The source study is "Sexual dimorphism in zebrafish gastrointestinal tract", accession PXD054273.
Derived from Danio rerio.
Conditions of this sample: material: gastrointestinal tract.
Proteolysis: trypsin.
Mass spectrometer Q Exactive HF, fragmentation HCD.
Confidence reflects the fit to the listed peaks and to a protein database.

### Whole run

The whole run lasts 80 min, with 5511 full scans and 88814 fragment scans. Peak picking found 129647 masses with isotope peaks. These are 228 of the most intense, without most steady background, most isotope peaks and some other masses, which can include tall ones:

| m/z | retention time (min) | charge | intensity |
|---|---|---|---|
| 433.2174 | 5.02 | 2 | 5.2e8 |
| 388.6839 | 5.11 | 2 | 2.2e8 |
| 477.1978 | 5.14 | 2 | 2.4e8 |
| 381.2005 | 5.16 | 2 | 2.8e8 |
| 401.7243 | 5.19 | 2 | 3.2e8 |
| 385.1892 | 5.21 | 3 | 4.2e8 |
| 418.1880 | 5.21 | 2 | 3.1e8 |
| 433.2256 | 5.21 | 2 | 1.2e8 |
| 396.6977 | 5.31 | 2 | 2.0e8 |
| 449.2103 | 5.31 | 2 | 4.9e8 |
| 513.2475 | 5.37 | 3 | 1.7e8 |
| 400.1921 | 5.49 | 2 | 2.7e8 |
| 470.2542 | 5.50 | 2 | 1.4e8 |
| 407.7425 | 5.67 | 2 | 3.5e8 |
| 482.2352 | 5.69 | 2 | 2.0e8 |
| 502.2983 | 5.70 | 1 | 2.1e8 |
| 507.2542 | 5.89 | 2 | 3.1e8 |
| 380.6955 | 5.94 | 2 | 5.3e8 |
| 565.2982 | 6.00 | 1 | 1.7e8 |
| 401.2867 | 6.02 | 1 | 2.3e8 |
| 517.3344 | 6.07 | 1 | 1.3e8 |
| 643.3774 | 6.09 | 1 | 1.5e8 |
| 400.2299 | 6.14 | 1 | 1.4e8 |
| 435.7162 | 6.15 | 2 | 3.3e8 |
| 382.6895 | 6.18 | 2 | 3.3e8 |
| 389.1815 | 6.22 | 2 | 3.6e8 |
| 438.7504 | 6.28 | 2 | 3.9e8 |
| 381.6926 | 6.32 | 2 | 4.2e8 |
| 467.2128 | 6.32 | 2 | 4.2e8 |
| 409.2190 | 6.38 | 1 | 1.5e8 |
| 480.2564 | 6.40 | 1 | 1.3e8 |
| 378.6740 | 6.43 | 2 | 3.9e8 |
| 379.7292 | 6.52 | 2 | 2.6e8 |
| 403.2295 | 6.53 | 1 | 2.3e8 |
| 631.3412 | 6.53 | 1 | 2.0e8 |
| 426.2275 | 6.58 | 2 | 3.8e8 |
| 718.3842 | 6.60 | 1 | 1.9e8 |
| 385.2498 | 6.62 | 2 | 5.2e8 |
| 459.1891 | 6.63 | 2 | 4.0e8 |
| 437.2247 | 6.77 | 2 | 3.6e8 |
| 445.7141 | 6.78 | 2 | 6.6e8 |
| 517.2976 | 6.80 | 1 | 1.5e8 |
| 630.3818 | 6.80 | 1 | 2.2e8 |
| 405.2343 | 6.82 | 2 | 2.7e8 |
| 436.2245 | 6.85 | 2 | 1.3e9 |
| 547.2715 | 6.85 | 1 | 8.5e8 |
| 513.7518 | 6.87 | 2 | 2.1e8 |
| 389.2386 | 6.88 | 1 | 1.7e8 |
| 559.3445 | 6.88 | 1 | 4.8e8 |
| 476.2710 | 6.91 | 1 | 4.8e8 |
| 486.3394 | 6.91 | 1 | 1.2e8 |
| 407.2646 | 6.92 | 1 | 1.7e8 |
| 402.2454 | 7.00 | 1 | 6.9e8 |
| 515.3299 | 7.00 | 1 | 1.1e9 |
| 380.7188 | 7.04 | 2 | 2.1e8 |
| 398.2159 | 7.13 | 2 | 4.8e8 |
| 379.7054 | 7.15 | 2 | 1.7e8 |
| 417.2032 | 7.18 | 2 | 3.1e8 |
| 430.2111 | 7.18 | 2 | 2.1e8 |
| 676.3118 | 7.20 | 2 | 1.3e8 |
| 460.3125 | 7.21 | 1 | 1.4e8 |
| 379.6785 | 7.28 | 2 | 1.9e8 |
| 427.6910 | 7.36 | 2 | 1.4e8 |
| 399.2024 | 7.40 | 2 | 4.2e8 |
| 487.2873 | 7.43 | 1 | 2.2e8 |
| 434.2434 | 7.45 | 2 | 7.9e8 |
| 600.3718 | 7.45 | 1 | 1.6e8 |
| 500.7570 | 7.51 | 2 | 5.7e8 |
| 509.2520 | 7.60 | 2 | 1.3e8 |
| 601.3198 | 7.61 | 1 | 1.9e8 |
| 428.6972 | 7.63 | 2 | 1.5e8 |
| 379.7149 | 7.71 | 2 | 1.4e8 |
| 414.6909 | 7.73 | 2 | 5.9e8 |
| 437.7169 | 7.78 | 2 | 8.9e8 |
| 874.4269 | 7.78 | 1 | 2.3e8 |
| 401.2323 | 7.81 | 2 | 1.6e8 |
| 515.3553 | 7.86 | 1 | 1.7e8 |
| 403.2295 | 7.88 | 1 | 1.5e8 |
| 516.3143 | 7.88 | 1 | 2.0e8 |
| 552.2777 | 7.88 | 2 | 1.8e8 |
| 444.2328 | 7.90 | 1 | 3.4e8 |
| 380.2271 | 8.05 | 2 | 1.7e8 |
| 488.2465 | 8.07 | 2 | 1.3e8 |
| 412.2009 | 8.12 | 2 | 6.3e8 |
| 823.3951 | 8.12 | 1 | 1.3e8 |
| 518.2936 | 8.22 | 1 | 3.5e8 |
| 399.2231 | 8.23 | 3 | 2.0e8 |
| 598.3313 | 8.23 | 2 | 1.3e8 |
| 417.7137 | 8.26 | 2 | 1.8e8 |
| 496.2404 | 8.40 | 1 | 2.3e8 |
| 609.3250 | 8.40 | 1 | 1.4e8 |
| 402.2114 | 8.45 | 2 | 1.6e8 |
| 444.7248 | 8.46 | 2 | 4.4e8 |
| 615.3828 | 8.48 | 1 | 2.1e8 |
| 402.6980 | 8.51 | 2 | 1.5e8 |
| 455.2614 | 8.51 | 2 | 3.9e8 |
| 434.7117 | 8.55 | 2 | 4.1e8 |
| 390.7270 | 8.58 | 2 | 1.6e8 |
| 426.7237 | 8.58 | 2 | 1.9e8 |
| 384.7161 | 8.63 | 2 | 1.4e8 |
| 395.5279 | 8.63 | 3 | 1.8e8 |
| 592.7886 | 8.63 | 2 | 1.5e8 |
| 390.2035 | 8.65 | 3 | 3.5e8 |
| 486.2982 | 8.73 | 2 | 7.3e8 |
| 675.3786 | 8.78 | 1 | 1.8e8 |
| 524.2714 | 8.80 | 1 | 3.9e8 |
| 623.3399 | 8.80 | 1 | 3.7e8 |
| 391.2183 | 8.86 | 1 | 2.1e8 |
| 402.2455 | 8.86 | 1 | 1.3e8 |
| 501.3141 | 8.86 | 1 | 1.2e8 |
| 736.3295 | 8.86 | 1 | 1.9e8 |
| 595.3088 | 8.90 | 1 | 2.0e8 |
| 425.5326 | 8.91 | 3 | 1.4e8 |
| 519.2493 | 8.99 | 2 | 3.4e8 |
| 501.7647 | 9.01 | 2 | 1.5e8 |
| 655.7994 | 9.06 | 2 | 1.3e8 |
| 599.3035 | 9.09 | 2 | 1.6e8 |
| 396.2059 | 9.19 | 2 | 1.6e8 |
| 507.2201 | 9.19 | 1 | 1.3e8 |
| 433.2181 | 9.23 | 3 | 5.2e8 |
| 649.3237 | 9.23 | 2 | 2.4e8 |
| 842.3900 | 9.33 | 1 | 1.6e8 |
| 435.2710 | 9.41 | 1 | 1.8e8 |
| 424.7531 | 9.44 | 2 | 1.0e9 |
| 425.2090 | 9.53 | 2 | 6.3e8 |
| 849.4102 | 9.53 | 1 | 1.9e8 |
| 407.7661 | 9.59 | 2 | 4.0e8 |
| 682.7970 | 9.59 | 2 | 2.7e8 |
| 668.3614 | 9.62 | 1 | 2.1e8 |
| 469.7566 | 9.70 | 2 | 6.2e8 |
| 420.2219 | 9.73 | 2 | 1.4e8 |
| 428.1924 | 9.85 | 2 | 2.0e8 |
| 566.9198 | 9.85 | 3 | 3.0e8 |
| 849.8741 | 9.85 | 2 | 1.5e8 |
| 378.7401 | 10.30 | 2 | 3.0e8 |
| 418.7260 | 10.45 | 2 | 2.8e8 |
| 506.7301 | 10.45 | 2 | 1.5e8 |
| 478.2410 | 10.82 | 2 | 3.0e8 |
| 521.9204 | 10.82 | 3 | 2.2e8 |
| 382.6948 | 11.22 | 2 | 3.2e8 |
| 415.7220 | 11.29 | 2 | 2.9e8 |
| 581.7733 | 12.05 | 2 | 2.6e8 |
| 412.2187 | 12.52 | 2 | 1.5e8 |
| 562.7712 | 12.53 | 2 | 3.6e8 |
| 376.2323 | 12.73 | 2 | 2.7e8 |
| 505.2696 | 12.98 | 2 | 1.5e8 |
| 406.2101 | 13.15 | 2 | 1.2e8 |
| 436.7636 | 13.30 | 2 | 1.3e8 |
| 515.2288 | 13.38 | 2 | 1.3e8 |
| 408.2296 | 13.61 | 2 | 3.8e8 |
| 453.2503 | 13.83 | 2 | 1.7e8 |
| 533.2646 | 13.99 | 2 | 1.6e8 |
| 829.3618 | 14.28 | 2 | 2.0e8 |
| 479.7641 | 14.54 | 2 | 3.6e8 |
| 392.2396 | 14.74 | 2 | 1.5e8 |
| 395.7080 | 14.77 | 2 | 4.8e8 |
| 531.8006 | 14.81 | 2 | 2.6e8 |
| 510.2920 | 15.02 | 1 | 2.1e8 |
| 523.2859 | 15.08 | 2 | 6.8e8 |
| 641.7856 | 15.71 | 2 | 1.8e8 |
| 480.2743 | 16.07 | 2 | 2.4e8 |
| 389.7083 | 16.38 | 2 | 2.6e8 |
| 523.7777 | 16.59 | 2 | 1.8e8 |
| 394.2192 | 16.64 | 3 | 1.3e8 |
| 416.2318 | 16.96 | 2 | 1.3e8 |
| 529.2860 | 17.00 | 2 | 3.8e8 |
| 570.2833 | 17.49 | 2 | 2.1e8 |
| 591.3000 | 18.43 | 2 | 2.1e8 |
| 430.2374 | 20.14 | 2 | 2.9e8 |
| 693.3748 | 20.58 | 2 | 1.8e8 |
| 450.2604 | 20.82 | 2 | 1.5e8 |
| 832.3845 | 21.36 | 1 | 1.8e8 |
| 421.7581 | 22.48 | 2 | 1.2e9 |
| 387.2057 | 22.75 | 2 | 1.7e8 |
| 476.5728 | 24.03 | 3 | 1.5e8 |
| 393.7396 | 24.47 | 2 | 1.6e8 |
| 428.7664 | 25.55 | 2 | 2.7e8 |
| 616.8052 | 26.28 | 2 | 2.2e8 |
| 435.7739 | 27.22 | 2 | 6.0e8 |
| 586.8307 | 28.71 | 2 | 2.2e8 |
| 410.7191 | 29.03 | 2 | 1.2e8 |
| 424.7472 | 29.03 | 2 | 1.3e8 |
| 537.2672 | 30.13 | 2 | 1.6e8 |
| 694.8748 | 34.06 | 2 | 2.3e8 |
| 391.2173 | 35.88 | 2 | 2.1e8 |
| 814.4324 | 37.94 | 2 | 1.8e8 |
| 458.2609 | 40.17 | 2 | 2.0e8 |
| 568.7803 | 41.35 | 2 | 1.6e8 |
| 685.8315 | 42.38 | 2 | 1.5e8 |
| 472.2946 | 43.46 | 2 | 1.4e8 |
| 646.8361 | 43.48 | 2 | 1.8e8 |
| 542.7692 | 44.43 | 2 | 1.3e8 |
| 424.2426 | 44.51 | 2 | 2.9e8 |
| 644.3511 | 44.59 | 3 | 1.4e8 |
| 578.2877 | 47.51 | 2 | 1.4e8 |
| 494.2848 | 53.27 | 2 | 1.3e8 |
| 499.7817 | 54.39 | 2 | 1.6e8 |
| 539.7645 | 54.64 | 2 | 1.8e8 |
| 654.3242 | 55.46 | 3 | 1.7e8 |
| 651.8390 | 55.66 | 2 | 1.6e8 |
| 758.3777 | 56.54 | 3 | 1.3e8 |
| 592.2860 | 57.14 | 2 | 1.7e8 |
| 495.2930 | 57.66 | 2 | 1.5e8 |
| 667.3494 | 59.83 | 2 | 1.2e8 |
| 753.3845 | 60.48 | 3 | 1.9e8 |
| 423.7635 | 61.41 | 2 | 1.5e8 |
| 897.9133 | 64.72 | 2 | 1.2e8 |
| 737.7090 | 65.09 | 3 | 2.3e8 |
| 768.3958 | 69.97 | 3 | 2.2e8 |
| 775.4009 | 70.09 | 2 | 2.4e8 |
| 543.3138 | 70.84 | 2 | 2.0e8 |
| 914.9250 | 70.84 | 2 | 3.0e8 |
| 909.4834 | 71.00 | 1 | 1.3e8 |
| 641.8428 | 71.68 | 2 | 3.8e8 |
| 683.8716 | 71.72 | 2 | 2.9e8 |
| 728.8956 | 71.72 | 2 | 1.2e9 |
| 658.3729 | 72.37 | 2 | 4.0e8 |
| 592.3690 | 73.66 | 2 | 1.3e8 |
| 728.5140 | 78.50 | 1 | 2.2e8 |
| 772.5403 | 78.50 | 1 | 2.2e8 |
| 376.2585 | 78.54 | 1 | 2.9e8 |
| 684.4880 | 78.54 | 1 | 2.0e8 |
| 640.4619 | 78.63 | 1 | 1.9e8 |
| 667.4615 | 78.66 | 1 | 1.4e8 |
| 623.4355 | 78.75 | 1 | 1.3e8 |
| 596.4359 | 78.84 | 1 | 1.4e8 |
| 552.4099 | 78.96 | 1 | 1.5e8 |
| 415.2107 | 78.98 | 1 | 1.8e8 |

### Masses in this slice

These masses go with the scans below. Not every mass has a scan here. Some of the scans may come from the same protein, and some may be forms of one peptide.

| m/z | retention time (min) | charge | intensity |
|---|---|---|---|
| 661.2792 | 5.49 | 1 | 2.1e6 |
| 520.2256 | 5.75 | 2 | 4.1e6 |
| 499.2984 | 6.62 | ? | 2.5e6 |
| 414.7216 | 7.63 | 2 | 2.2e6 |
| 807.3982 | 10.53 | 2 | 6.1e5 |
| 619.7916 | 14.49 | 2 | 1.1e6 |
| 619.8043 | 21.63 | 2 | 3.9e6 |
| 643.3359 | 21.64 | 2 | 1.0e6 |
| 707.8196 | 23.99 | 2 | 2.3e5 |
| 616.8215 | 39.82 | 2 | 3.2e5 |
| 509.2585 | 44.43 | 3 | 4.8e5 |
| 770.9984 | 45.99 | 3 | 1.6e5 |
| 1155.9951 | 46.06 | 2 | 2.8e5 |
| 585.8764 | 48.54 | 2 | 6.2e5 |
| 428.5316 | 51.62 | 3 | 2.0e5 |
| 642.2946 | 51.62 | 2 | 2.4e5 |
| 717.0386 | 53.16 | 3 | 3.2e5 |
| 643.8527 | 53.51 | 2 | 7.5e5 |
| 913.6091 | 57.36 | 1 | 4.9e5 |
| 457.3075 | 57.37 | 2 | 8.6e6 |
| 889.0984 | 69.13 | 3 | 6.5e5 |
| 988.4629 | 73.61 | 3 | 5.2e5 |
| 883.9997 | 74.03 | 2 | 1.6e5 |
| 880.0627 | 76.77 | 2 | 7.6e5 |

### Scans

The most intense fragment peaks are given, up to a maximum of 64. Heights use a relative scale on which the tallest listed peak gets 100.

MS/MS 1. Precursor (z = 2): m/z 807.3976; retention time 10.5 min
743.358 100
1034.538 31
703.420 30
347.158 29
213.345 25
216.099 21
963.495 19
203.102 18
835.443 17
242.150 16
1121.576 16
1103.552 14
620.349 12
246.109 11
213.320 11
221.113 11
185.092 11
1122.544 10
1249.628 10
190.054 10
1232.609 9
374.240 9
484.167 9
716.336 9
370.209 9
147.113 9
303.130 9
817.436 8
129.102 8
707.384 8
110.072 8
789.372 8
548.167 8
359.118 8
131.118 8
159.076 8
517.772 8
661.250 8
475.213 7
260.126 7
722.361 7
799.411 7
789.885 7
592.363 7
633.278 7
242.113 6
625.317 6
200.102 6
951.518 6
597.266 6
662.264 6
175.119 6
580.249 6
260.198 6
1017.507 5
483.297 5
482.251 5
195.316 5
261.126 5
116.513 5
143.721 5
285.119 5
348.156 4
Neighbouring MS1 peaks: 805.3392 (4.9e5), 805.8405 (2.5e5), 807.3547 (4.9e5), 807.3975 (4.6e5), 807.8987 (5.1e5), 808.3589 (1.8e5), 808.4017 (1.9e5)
Marked peaks:
- 221.113: y2
- 242.150: b2
- 370.209: b3
- 483.297: b4
- 620.349: b5
- 707.384: b6
- 835.443: b7
- 963.495: b8
- 482.251: b8(2+)
- 1034.538: b9
- 517.772: b9(2+)
- 1121.576: b10
- 1249.628: b11
- 625.317: b11(2+)
- 203.102: y2-H2O
- 260.126: y3-H2O
- 347.158: y4-H2O
- 475.213: y5-H2O
- 633.278: y7-H2O
- 817.436: b7-H2O
- 1017.507: b9-NH3
- 1103.552: b10-H2O
- 1232.609: b11-NH3
- 159.076: int(AS)
- 200.102: int(QA)
- 216.099: int(SQ)
- 246.109: int(SGT)
- 285.119: int(SQS-H2O)
- 303.130: int(SQS)
- 110.072: immonium H
Likeliest peptide: LQQLHSQQASQSGTT (confident, 99%)
Source protein: Prefoldin subunit 5 (pfdn5, A9JT16)

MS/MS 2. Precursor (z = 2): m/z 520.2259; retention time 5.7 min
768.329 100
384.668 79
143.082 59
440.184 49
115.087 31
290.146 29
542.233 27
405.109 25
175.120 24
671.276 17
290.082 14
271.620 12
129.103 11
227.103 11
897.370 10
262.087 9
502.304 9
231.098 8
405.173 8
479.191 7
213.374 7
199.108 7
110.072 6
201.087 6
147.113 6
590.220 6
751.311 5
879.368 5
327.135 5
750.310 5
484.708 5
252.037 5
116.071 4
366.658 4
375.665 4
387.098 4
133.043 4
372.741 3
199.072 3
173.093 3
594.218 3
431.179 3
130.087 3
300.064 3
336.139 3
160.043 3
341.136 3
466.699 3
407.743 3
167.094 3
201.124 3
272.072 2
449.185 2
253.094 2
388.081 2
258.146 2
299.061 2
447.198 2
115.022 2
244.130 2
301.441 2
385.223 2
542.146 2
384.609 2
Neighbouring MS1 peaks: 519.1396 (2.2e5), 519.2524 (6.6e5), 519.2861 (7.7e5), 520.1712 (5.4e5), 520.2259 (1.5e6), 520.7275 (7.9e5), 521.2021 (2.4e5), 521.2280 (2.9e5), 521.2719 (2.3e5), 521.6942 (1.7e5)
Marked peaks:
- 175.120: y1
- 290.146: y2
- 405.173: y3
- 542.233: y4
- 271.620: y4(2+)
- 671.276: y5
- 336.139: y5(2+)
- 768.329: y6
- 384.668: y6(2+)
- 897.370: y7
- 449.185: y7(2+)
- 484.708: y8(2+)
- 143.082: b2
- 750.310: b7
- 327.135: y5-H2O(2+)
- 375.665: y6-H2O(2+)
- 879.368: y7-H2O
- 440.184: y7-H2O(2+)
- 115.087: a2
- 244.130: a3
- 173.093: int(AE-CO)
- 199.108: int(EP-CO)
- 201.087: int(AE)
- 227.103: int(EP)
- 253.094: int(HD)
- 479.191: int(PEHD)
- 594.218: int(PEHDD)
- 110.072: immonium H
Likeliest peptide: AAEPEHDDR (confident, 99%)
Source protein: Cytochrome c1, heme protein, mitochondrial (cyc1, Q3B7R0)

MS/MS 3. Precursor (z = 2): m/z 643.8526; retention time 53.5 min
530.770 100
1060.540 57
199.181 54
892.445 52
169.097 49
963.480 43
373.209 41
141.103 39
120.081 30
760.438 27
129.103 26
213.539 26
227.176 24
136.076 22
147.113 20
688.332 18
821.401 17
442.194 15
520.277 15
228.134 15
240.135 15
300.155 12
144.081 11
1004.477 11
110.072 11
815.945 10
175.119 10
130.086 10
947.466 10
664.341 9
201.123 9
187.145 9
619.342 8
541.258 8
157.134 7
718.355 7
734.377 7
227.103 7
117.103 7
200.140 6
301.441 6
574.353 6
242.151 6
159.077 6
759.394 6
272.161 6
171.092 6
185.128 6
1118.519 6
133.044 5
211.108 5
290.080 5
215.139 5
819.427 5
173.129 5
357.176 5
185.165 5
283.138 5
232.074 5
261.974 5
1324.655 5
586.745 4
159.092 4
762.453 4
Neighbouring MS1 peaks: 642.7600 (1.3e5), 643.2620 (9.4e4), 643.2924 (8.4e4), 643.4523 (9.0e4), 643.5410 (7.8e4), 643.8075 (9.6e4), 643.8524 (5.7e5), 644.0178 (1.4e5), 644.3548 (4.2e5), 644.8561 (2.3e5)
Marked peaks:
- 147.113: y1
- 373.209: y3
- 520.277: y4
- 619.342: y5
- 734.377: y6
- 821.401: y7
- 892.445: y8
- 963.480: y9
- 1060.540: y10
- 530.770: y10(2+)
- 227.176: b2
- 129.103: y1-H2O
- 130.086: y1-NH3
- 199.181: a2
- 141.103: int(PA-CO)
- 159.077: int(AS)
- 169.097: int(PA)
- 227.103: int(PE)
- 240.135: int(PAA)
- 442.194: int(PAASD)
- 120.081: immonium F
Likeliest peptide: ILPAASDVFPEK (confident, 99%)
Source protein: Filamin-C isoform X1 (flncb, A0AC58J9J5)

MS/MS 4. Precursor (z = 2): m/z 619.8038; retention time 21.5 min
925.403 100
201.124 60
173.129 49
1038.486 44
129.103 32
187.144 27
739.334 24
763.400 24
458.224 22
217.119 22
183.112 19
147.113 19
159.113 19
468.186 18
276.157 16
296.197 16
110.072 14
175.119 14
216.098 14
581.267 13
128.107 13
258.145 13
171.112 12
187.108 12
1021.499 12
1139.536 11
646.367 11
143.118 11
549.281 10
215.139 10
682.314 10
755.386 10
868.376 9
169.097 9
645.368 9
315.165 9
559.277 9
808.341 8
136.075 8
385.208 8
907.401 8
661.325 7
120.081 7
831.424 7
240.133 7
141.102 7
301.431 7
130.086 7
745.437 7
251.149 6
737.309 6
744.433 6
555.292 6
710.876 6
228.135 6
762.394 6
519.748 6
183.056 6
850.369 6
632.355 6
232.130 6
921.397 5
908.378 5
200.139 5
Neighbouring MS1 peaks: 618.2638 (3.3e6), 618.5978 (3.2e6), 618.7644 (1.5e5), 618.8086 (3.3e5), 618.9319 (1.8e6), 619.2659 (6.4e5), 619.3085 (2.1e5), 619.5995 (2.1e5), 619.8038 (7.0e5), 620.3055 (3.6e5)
Marked peaks:
- 232.130: y2
- 458.224: y4
- 682.314: y6
- 739.334: y7
- 868.376: y8
- 925.403: y9
- 1038.486: y10
- 519.748: y10(2+)
- 1139.536: y11
- 201.124: b2
- 850.369: y8-H2O
- 907.401: y9-H2O
- 908.378: y9-NH3
- 183.112: b2-H2O
- 296.197: b3-H2O
- 173.129: a2
- 143.118: int(IG-CO)
- 171.112: int(IG)
- 187.144: int(TI-CO)
- 215.139: int(TI)
- 110.072: immonium H
Likeliest peptide: VTIGEGSHPENV (confident, 99%)
Source protein: Filamin-C isoform X1 (flncb, A0AC58J9J5)

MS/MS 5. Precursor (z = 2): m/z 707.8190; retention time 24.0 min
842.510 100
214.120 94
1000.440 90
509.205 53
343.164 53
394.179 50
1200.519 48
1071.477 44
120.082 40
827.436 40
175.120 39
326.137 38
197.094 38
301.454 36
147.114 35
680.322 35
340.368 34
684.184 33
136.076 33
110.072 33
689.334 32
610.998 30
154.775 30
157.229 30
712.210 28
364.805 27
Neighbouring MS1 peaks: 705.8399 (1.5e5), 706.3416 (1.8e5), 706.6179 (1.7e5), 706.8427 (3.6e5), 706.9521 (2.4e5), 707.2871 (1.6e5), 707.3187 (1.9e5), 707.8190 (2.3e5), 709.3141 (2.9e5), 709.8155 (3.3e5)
Marked peaks:
- 147.114: y1
- 394.179: y3
- 509.205: y4
- 1000.440: y9
- 1071.477: y10
- 1200.519: y11
- 214.120: b2
- 343.164: b3
- 197.094: b2-NH3
- 326.137: b3-NH3
- 120.082: immonium F
Likeliest peptide: VNEAGSFTVDC(cam)SK as its M+1 isotope (confident, 99%)
Source protein: Filamin-C isoform X1 (flncb, A0AC58J9J5)

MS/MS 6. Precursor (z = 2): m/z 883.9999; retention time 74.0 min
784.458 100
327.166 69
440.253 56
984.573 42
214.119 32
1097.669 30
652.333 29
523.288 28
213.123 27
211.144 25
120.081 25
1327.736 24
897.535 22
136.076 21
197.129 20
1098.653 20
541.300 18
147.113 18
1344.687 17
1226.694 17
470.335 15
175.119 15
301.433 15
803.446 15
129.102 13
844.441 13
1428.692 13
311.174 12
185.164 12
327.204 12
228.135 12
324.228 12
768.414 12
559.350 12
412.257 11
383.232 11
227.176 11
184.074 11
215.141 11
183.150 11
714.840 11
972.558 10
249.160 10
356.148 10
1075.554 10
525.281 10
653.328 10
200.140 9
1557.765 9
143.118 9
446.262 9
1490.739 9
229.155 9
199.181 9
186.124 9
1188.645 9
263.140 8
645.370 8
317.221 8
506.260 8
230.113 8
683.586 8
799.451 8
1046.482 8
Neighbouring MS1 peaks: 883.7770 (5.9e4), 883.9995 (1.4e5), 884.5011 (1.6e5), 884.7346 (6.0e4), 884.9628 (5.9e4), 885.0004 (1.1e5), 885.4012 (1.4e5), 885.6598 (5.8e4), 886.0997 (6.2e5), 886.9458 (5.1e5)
Marked peaks:
- 147.113: y1
- 317.221: y3
- 446.262: y4
- 559.350: y5
- 784.458: y7
- 897.535: y8
- 984.573: y9
- 1097.669: y10
- 1226.694: y11
- 1327.736: y12
- 213.123: b2
- 327.166: b3
- 440.253: b4
- 541.300: b5
- 129.102: y1-H2O
- 523.288: b5-H2O
- 652.333: b6-H2O
- 412.257: a4
- 183.150: int(LP-CO)
- 186.124: int(VN-CO)
- 197.129: int(LT-H2O)
- 200.140: int(NL-CO)
- 211.144: int(LP)
- 214.119: int(VN)
- 215.141: int(LT)
- 228.135: int(NL)
- 327.204: int(VNL)
Likeliest peptide: (ac)-AVNLTELSLPQLEGLK (confident, 99%)
Source protein: Prefoldin subunit 5 (pfdn5, A9JT16)

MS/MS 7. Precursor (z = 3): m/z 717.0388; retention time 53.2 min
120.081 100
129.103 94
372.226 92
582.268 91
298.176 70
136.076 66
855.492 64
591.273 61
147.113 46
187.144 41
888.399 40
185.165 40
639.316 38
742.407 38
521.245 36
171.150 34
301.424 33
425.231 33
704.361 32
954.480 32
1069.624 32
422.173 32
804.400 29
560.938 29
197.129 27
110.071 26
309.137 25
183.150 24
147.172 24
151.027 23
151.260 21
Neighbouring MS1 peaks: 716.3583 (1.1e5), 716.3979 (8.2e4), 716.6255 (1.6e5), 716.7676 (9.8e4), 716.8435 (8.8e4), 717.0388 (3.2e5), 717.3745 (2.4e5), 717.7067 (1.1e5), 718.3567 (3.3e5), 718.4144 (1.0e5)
Marked peaks:
- 147.113: y1
- 372.226: y3
- 742.407: y7
- 855.492: y8
- 1069.624: y10
- 954.480: y17(2+)
- 591.273: b11(2+)
- 704.361: b13(2+)
- 804.400: b15(2+)
- 129.103: y1-H2O
- 582.268: b11-H2O(2+)
- 110.071: immonium H
- 120.081: immonium F
Likeliest peptide: AAVTHSDHFNTLLEAGLPQK (probable, 90%)
Source protein: Heterogeneous nuclear ribonucleoprotein Q (syncrip, Q6NUZ3)

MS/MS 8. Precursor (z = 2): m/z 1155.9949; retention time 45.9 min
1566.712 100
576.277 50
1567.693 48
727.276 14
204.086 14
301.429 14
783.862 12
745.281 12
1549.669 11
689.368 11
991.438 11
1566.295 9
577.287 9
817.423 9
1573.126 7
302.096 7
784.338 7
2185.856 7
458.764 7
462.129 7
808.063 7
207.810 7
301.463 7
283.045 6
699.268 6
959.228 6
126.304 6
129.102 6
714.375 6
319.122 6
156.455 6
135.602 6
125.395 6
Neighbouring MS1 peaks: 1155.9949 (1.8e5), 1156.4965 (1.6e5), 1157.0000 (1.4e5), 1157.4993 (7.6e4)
Marked peaks:
- 576.277: y5
- 689.368: y6
- 817.423: y7
- 1566.712: y13
- 783.862: y13(2+)
- 302.096: b3
- 462.129: b4
- 745.281: b7
- 129.102: y1-H2O
- 1549.669: y13-NH3
- 727.276: b7-H2O
Likeliest peptide: ADDC(cam)PSVPNC(cam)SQYQLPAC(cam)TK (probable, 90%)
Source protein: Si:dkey-203a12.4 (spink2.10, A0A0R4ITM8)

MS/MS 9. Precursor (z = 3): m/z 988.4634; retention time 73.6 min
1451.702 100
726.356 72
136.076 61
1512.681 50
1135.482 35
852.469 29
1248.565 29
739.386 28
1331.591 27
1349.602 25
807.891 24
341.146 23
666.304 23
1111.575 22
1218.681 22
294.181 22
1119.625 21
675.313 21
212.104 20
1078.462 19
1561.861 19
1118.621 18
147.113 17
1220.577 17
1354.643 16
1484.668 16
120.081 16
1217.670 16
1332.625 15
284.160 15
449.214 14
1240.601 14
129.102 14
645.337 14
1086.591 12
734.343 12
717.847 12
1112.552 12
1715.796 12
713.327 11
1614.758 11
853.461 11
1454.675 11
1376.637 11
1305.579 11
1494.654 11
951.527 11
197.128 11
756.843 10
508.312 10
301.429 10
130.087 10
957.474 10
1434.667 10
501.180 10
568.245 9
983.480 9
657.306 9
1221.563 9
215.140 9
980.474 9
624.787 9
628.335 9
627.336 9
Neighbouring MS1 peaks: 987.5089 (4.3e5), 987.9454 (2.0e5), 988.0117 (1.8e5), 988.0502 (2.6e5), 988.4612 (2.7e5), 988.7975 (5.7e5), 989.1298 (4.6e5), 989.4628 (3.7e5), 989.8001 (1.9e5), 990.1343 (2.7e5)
Marked peaks:
- 147.113: y1
- 294.181: y2
- 508.312: y4
- 739.386: y6
- 852.469: y7
- 951.527: y8
- 1111.575: y9
- 1240.601: y10
- 1354.643: y11
- 1451.702: y12
- 726.356: y12(2+)
- 1614.758: y13
- 807.891: y13(2+)
- 1715.796: y14
- 449.214: b3
- 645.337: b5
- 1078.462: b9
- 1135.482: b10
- 568.245: b10(2+)
- 1248.565: b11
- 624.787: b11(2+)
- 1349.602: b12
- 675.313: b12(2+)
- 1512.681: b13
- 756.843: b13(2+)
- 129.102: y1-H2O
- 130.087: y1-NH3
- 1434.667: y12-NH3
- 717.847: y12-NH3(2+)
- 1331.591: b12-H2O
- 666.304: b12-H2O(2+)
- 1494.654: b13-H2O
- 1220.577: a11
- 197.128: int(PV)
- 212.104: int(PN)
- 215.140: int(IT)
- 341.146: int(PNE)
- 501.180: int(PNEC(cam))
- 713.327: int(PNEC(cam)VL)
- 120.081: immonium F
- 136.076: immonium Y
Likeliest peptide: EYRPVC(cam)GTDGITYPNEC(cam)VLC(cam)ATIFK (confident, 99%)
Source protein: a variant or close relative of Si:dkey-203a12.4 (spink2.10, A0A0R4ITM8)

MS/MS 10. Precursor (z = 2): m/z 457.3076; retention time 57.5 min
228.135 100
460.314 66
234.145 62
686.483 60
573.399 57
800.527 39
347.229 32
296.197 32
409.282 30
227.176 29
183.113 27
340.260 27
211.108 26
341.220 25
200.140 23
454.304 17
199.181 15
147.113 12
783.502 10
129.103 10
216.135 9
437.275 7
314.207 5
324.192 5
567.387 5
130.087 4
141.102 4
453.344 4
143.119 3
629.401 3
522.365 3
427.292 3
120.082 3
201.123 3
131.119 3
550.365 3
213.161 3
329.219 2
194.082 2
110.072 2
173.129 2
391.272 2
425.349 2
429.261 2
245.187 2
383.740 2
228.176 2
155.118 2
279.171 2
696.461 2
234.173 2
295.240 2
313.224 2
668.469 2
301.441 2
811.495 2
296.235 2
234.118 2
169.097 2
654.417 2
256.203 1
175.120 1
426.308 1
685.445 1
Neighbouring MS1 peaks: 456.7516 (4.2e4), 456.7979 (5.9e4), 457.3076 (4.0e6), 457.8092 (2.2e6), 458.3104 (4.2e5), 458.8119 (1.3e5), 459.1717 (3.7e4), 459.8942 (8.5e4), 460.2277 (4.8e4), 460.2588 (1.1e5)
Marked peaks:
- 147.113: y1
- 234.145: y2
- 347.229: y3
- 460.314: y4
- 573.399: y5
- 686.483: y6
- 800.527: y7
- 228.135: b2
- 341.220: b3
- 454.304: b4
- 567.387: b5
- 129.103: y1-H2O
- 130.087: y1-NH3
- 216.135: y2-H2O
- 329.219: y3-H2O
- 668.469: y6-H2O
- 783.502: y7-NH3
- 211.108: b2-NH3
- 324.192: b3-NH3
- 437.275: b4-NH3
- 550.365: b5-NH3
- 200.140: a2
- 313.224: a3
- 426.308: a4
- 173.129: int(IS-CO)
- 183.113: int(IS-H2O)
- 199.181: int(II-CO)
- 201.123: int(IS)
- 227.176: int(II)
- 296.197: int(LIS-H2O)
- 314.207: int(LIS)
- 340.260: int(IIL)
- 427.292: int(ILIS)
- 453.344: int(IILI)
Likeliest peptide: LNIILISK (confident, 99%)
Source protein: Si:dkey-203a12.4 (spink2.10, A0A0R4ITM8)

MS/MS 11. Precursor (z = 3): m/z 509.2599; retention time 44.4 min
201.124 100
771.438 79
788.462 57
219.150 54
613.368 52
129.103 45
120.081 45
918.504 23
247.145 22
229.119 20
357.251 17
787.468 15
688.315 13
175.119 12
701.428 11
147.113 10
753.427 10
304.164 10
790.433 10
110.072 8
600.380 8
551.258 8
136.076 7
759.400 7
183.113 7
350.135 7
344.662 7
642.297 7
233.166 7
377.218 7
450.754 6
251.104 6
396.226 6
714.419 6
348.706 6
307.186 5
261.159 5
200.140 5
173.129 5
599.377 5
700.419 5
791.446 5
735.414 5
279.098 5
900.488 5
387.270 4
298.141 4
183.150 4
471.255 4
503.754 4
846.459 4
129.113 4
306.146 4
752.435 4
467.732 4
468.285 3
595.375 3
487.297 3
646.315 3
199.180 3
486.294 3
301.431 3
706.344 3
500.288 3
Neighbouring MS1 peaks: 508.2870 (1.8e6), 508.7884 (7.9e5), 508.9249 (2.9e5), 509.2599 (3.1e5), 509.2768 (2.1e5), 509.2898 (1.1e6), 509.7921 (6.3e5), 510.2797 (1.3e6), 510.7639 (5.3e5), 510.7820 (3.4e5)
Marked peaks:
- 175.119: y1
- 551.258: y4
- 688.315: y5
- 344.662: y5(2+)
- 467.732: y7(2+)
- 642.297: y10(2+)
- 706.344: y11(2+)
- 110.072: immonium H
- 120.081: immonium F
- 129.113: immonium R
- 136.076: immonium Y
Likeliest peptide: LKDYAFVHFNDR as its M+1 isotope (possible, 60%)
Source protein: Heterogeneous nuclear ribonucleoprotein Q (syncrip, Q6NUZ3), if the peptide is right

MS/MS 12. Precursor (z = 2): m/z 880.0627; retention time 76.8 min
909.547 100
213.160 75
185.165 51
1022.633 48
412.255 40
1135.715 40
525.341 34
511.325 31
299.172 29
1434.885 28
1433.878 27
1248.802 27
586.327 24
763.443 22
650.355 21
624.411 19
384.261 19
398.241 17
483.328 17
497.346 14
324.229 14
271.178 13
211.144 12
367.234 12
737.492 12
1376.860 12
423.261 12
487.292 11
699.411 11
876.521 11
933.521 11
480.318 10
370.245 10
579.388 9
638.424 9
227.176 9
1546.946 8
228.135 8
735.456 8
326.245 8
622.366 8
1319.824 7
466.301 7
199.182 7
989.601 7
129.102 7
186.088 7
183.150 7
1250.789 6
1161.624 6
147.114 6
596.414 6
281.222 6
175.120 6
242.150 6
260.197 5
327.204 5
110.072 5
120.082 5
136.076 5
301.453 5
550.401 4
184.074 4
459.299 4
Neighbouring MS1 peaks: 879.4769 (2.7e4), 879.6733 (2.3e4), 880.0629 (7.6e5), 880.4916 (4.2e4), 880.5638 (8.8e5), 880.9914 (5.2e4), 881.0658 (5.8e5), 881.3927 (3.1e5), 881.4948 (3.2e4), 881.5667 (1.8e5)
Marked peaks:
- 147.114: y1
- 260.197: y2
- 423.261: y3
- 586.327: y4
- 699.411: y5
- 909.547: y7
- 1022.633: y8
- 1135.715: y9
- 1248.802: y10
- 1319.824: y11
- 1376.860: y12
- 1433.878: y13
- 213.160: b2
- 326.245: b3
- 511.325: b6
- 624.411: b7
- 737.492: b8
- 129.102: y1-H2O
- 185.165: a2
- 483.328: a6
- 596.414: a7
- 183.150: int(IP-CO)
- 186.088: int(GGA)
- 199.182: int(LL-CO)
- 211.144: int(IP)
- 227.176: int(LL)
- 228.135: int(LGG)
- 242.150: int(GAL)
- 299.172: int(LGGA)
- 324.229: int(LIP)
- 487.292: int(PLIY)
- 650.355: int(PLIYY)
- 763.443: int(PLIYYI)
- 136.076: immonium Y
- 1434.885: y13+i
Likeliest peptide: VLLGGALLIPLIYYIK (confident, 99%)
Source protein: Cytochrome c1, heme protein, mitochondrial (cyc1, Q3B7R0)

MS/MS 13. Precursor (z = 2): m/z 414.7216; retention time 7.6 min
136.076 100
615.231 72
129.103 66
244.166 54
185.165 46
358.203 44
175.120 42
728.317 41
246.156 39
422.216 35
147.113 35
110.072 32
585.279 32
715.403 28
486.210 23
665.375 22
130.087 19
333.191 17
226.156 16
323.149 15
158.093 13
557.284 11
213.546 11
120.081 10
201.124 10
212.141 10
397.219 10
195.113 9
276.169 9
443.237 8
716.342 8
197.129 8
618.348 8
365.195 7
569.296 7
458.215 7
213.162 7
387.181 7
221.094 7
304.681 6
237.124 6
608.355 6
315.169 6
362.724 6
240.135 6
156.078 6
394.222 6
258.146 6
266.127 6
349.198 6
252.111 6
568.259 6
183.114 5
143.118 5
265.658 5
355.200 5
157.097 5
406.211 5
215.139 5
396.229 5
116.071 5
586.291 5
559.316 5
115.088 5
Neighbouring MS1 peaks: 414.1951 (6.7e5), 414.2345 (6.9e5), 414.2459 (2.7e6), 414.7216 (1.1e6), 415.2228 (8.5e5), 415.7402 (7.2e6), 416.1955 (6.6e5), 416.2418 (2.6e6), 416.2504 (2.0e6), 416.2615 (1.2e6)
Marked peaks:
- 147.113: y1
- 244.166: y2
- 276.169: y5(2+)
- 608.355: y6
- 304.681: y6(2+)
- 665.375: y7
- 333.191: y7(2+)
- 221.094: b2
- 486.210: b5
- 585.279: b6
- 129.103: y1-H2O
- 130.087: y1-NH3
- 226.156: y2-H2O
- 458.215: a5
- 557.284: a6
- 406.211: precursor-NH3(2+)
- 252.111: int(GGH)
- 266.127: int(GHA)
- 323.149: int(GGHA)
- 365.195: int(GHAV)
- 110.072: immonium H
- 136.076: immonium Y
Likeliest peptide: YGGHAVPK (confident, 99%)
Source protein: Filamin-C isoform X1 (flncb, A0AC58J9J5)

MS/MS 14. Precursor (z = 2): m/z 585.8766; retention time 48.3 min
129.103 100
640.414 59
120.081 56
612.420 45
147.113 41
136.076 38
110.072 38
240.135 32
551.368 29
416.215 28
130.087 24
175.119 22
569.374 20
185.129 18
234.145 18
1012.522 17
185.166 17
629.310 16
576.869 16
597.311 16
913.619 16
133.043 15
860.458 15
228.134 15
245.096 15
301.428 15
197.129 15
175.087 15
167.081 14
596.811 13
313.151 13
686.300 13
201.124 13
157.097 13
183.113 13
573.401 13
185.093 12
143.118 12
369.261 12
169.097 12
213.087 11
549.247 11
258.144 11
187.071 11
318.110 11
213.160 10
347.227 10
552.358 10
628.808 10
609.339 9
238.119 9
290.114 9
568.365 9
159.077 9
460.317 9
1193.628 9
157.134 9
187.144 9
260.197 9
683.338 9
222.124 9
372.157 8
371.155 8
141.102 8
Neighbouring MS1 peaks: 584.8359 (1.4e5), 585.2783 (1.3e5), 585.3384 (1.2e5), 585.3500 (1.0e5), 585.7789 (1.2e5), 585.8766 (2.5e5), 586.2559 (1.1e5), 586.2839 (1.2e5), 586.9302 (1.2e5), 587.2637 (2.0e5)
Compared with scan 10, the neutral mass is about 257.14 Da heavier. Shared peaks include that scan's y1, y2, y3, y4 and y5.
Marked peaks:
- 147.113: y1
- 234.145: y2
- 347.227: y3
- 460.317: y4
- 573.401: y5
- 913.619: y8
- 258.144: b2
- 129.103: y1-H2O
- 130.087: y1-NH3
- 240.135: b2-H2O
- 576.869: precursor-H2O(2+)
Likeliest peptide: EKLNIILISK (confident, 99%)
Source protein: Si:dkey-203a12.4 (spink2.10, A0A0R4ITM8)

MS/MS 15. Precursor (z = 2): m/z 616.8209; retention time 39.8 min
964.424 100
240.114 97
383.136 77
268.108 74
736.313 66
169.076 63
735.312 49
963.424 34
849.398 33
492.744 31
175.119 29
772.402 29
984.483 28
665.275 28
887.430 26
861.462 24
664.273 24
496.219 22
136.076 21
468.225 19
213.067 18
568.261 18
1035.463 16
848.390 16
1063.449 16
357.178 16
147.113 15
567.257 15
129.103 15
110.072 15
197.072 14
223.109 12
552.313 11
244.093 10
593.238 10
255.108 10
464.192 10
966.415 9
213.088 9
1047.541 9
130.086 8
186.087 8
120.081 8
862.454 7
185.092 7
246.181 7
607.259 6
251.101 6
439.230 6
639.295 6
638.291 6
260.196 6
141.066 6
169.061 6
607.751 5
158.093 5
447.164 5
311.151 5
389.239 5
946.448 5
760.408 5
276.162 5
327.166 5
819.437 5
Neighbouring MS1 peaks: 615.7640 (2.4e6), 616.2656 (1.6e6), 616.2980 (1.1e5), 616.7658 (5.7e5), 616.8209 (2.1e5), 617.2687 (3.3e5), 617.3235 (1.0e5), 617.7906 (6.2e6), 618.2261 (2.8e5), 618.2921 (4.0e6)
Marked peaks:
- 147.113: y1
- 389.239: y3
- 760.408: y6
- 861.462: y7
- 186.087: b2
- 129.103: y1-H2O
- 130.086: y1-NH3
- 169.061: b2-NH3
- 255.108: b3-H2O
- 158.093: a2
Likeliest peptide: ANSVTEEILEK (probable, 85%)
Source protein: Heterogeneous nuclear ribonucleoprotein Q (syncrip, Q6NUZ3)

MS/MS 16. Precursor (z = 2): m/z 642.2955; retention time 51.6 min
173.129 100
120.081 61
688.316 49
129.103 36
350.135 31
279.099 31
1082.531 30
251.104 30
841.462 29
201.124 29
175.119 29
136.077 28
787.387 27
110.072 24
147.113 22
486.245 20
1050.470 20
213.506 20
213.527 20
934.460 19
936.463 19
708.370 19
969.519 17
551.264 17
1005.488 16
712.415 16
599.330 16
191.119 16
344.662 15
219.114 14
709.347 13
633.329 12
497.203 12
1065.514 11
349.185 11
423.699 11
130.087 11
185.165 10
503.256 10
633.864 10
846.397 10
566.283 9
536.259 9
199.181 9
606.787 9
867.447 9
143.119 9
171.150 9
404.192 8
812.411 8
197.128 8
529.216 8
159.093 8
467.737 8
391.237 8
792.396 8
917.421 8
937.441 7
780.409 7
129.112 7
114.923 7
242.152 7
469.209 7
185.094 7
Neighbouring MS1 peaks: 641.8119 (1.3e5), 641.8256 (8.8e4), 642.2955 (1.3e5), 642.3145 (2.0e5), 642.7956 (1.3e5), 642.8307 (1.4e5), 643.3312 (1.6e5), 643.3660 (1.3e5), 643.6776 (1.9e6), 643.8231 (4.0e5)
Marked peaks:
- 175.119: y1
- 404.192: y3
- 551.264: y4
- 688.316: y5
- 344.662: y5(2+)
- 787.387: y6
- 934.460: y7
- 467.737: y7(2+)
- 1005.488: y8
- 503.256: y8(2+)
- 279.099: b2
- 350.135: b3
- 497.203: b4
- 917.421: y7-NH3
- 251.104: a2
- 469.209: a4
- 110.072: immonium H
- 120.081: immonium F
- 129.112: immonium R
- 136.077: immonium Y
Likeliest peptide: DYAFVHFNDR (confident, 99%)
Source protein: Heterogeneous nuclear ribonucleoprotein Q (syncrip, Q6NUZ3)
Further peaks fit a co-eluting peptide: DSLQELLHSSR, 2+, precursor 642.83. Ions: y3 349.185, y4 486.245, y5 599.330, y6 712.415, y8 969.519

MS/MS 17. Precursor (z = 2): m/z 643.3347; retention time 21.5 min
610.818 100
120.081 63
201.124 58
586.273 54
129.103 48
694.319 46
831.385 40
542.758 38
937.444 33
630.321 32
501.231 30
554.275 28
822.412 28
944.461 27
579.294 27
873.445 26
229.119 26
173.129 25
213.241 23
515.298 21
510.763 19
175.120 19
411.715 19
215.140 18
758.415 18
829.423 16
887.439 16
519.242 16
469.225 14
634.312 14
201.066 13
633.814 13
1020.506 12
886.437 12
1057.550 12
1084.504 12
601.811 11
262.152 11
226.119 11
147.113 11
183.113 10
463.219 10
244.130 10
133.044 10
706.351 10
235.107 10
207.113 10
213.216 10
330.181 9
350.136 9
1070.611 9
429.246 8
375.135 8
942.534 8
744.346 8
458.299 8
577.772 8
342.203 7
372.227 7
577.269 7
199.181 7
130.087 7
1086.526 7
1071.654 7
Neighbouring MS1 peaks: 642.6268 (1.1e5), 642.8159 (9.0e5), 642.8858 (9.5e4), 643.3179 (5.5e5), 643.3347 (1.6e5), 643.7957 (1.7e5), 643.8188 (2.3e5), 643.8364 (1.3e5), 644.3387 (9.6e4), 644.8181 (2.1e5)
Marked peaks:
- 147.113: y1
- 372.227: y3
- 429.246: y4
- 744.346: y7
- 831.385: y8
- 944.461: y9
- 1057.550: y10
- 229.119: b2
- 342.203: b3
- 129.103: y1-H2O
- 130.087: y1-NH3
- 201.124: a2
Likeliest peptide: EVIISEDAGPQK (confident, 99%)
Source protein: Filamin-C isoform X1 (flncb, A0AC58J9J5)

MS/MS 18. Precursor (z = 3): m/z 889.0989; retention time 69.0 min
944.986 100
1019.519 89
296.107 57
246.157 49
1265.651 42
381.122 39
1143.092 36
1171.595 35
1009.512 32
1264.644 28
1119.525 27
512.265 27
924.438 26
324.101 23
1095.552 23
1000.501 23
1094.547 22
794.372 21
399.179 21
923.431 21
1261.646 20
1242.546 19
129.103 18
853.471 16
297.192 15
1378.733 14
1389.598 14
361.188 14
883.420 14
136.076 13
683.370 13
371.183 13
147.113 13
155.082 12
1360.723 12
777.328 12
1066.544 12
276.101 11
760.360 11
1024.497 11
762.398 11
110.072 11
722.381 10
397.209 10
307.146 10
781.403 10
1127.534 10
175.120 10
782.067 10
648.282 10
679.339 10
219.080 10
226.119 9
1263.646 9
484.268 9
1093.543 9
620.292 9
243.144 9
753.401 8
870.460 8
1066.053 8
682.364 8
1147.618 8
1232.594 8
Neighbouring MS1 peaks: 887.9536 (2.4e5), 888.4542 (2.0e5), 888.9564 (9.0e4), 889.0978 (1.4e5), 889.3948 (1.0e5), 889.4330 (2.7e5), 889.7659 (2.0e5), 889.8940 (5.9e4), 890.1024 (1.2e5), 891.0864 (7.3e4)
Marked peaks:
- 175.120: y1
- 246.157: y2
- 361.188: y3
- 722.381: y6
- 1019.519: y9
- 1147.618: y10
- 1261.646: y11
- 1360.723: y12
- 944.986: y17(2+)
- 1009.512: y18(2+)
- 1066.053: y19(2+)
- 1094.547: y20(2+)
- 1143.092: y21(2+)
- 762.398: y21(3+)
- 1171.595: y22(2+)
- 781.403: y22(3+)
- 324.101: b2
- 381.122: b3
- 648.282: b6
- 777.328: b7
- 1000.501: y18-H2O(2+)
- 296.107: a2
- 620.292: a6
- 883.420: precursor-NH3(3+)
- 155.082: int(GP)
- 243.144: int(NK)
- 297.192: int(KPA)
- 397.209: int(PGLE)
- 136.076: immonium Y
Likeliest peptide: C(cam)YGPGLEPTGC(cam)IVNKPAEFTIDAR (confident, 99%)
Source protein: Filamin-C isoform X1 (flncb, A0AC58J9J5)
Further peaks fit a co-eluting peptide: GFGHIGIAVPDVYAAC(cam)K, 2+, precursor 887.95. Ions: y1 147.113, y2 307.146, b4 399.179, b5 512.265, b8 753.401, y8 923.431, y10 1093.543, y12 1263.646

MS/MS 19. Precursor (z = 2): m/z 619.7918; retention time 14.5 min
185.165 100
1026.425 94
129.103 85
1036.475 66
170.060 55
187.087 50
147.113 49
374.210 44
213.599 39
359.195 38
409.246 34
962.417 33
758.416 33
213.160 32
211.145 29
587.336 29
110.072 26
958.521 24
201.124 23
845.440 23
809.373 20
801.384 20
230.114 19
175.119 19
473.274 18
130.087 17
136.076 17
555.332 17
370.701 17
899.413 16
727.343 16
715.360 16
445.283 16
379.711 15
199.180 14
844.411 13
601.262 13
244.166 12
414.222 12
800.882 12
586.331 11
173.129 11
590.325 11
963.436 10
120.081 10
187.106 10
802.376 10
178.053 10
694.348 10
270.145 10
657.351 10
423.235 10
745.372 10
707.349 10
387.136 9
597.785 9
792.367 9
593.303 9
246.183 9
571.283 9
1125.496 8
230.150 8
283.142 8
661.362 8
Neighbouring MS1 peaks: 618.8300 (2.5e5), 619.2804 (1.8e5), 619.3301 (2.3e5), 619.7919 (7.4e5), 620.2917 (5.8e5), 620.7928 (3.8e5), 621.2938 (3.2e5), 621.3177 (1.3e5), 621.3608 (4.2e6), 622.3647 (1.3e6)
Marked peaks:
- 147.113: y1
- 593.303: y5
- 694.348: y6
- 809.373: y7
- 1026.425: y9
- 1125.496: y10
- 213.160: b2
- 963.436: b9
- 129.103: y1-H2O
- 130.087: y1-NH3
- 359.195: y3-CH4SO
- 745.372: y7-CH4SO
- 185.165: a2
Likeliest peptide: IVGC(cam)DTGIM(ox)EK (confident, 99%)
Source protein: Si:dkey-31f5.1 (slc26a3.2, Q1RLN9)

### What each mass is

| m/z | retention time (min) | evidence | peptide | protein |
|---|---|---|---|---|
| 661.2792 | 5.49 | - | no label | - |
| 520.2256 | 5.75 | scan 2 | AAEPEHDDR | cyc1 |
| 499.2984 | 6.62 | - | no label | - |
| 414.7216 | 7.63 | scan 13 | YGGHAVPK | flncb |
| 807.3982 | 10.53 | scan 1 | LQQLHSQQASQSGTT | pfdn5 |
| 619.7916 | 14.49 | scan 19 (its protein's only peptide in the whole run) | IVGC(cam)DTGIM(ox)EK | slc26a3.2 (rests on one peptide) |
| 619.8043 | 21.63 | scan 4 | VTIGEGSHPENV | flncb |
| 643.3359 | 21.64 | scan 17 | EVIISEDAGPQK | flncb |
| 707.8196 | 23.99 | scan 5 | VNEAGSFTVDC(cam)SK as its M+1 isotope | flncb |
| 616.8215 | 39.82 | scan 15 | ANSVTEEILEK | syncrip |
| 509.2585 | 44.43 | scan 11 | LKDYAFVHFNDR as its M+1 isotope (uncertain) | syncrip, if the peptide is right |
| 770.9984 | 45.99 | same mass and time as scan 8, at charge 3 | ADDC(cam)PSVPNC(cam)SQYQLPAC(cam)TK | spink2.10 |
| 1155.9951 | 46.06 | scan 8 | ADDC(cam)PSVPNC(cam)SQYQLPAC(cam)TK | spink2.10 |
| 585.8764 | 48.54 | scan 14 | EKLNIILISK | spink2.10 |
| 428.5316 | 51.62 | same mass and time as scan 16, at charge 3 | DYAFVHFNDR | syncrip |
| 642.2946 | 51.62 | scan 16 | DYAFVHFNDR | syncrip |
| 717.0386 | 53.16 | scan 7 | AAVTHSDHFNTLLEAGLPQK | syncrip |
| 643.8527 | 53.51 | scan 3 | ILPAASDVFPEK | flncb |
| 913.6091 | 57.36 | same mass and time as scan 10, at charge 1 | LNIILISK | spink2.10 |
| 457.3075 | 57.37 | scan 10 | LNIILISK | spink2.10 |
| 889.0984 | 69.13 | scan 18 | C(cam)YGPGLEPTGC(cam)IVNKPAEFTIDAR | flncb |
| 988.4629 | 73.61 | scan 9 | EYRPVC(cam)GTDGITYPNEC(cam)VLC(cam)ATIFK | a variant or close relative of spink2.10 |
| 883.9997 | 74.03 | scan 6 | (ac)-AVNLTELSLPQLEGLK | pfdn5 |
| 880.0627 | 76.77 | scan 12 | VLLGGALLIPLIYYIK | cyc1 |

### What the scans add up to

- Scans 1 and 6: 2 peptides of Prefoldin subunit 5 (pfdn5, A9JT16). These scans cover residues 2-17 and 137-151 of its 153 residues.
- Scans 2 and 12: 2 peptides of Cytochrome c1, heme protein, mitochondrial (cyc1, Q3B7R0). These scans cover residues 259-267 and 274-289 of its 307 residues.
- Scans 3, 4, 5, 13, 17 and 18: 6 peptides of Filamin-C isoform X1 (flncb, A0AC58J9J5). These scans cover residues 612-623, 708-719, 722-745, 806-817, 1220-1232 and 1280-1287 of its 2773 residues.
- Scans 7, 15 and 16: 3 peptides of Heterogeneous nuclear ribonucleoprotein Q (syncrip, Q6NUZ3). These scans cover residues 19-38, 346-356 and 372-381 of its 630 residues. Scan 11 may belong here too.
- Scans 8, 9, 10 and 14: 4 peptides of Si:dkey-203a12.4 (spink2.10, A0A0R4ITM8) or of its close relatives.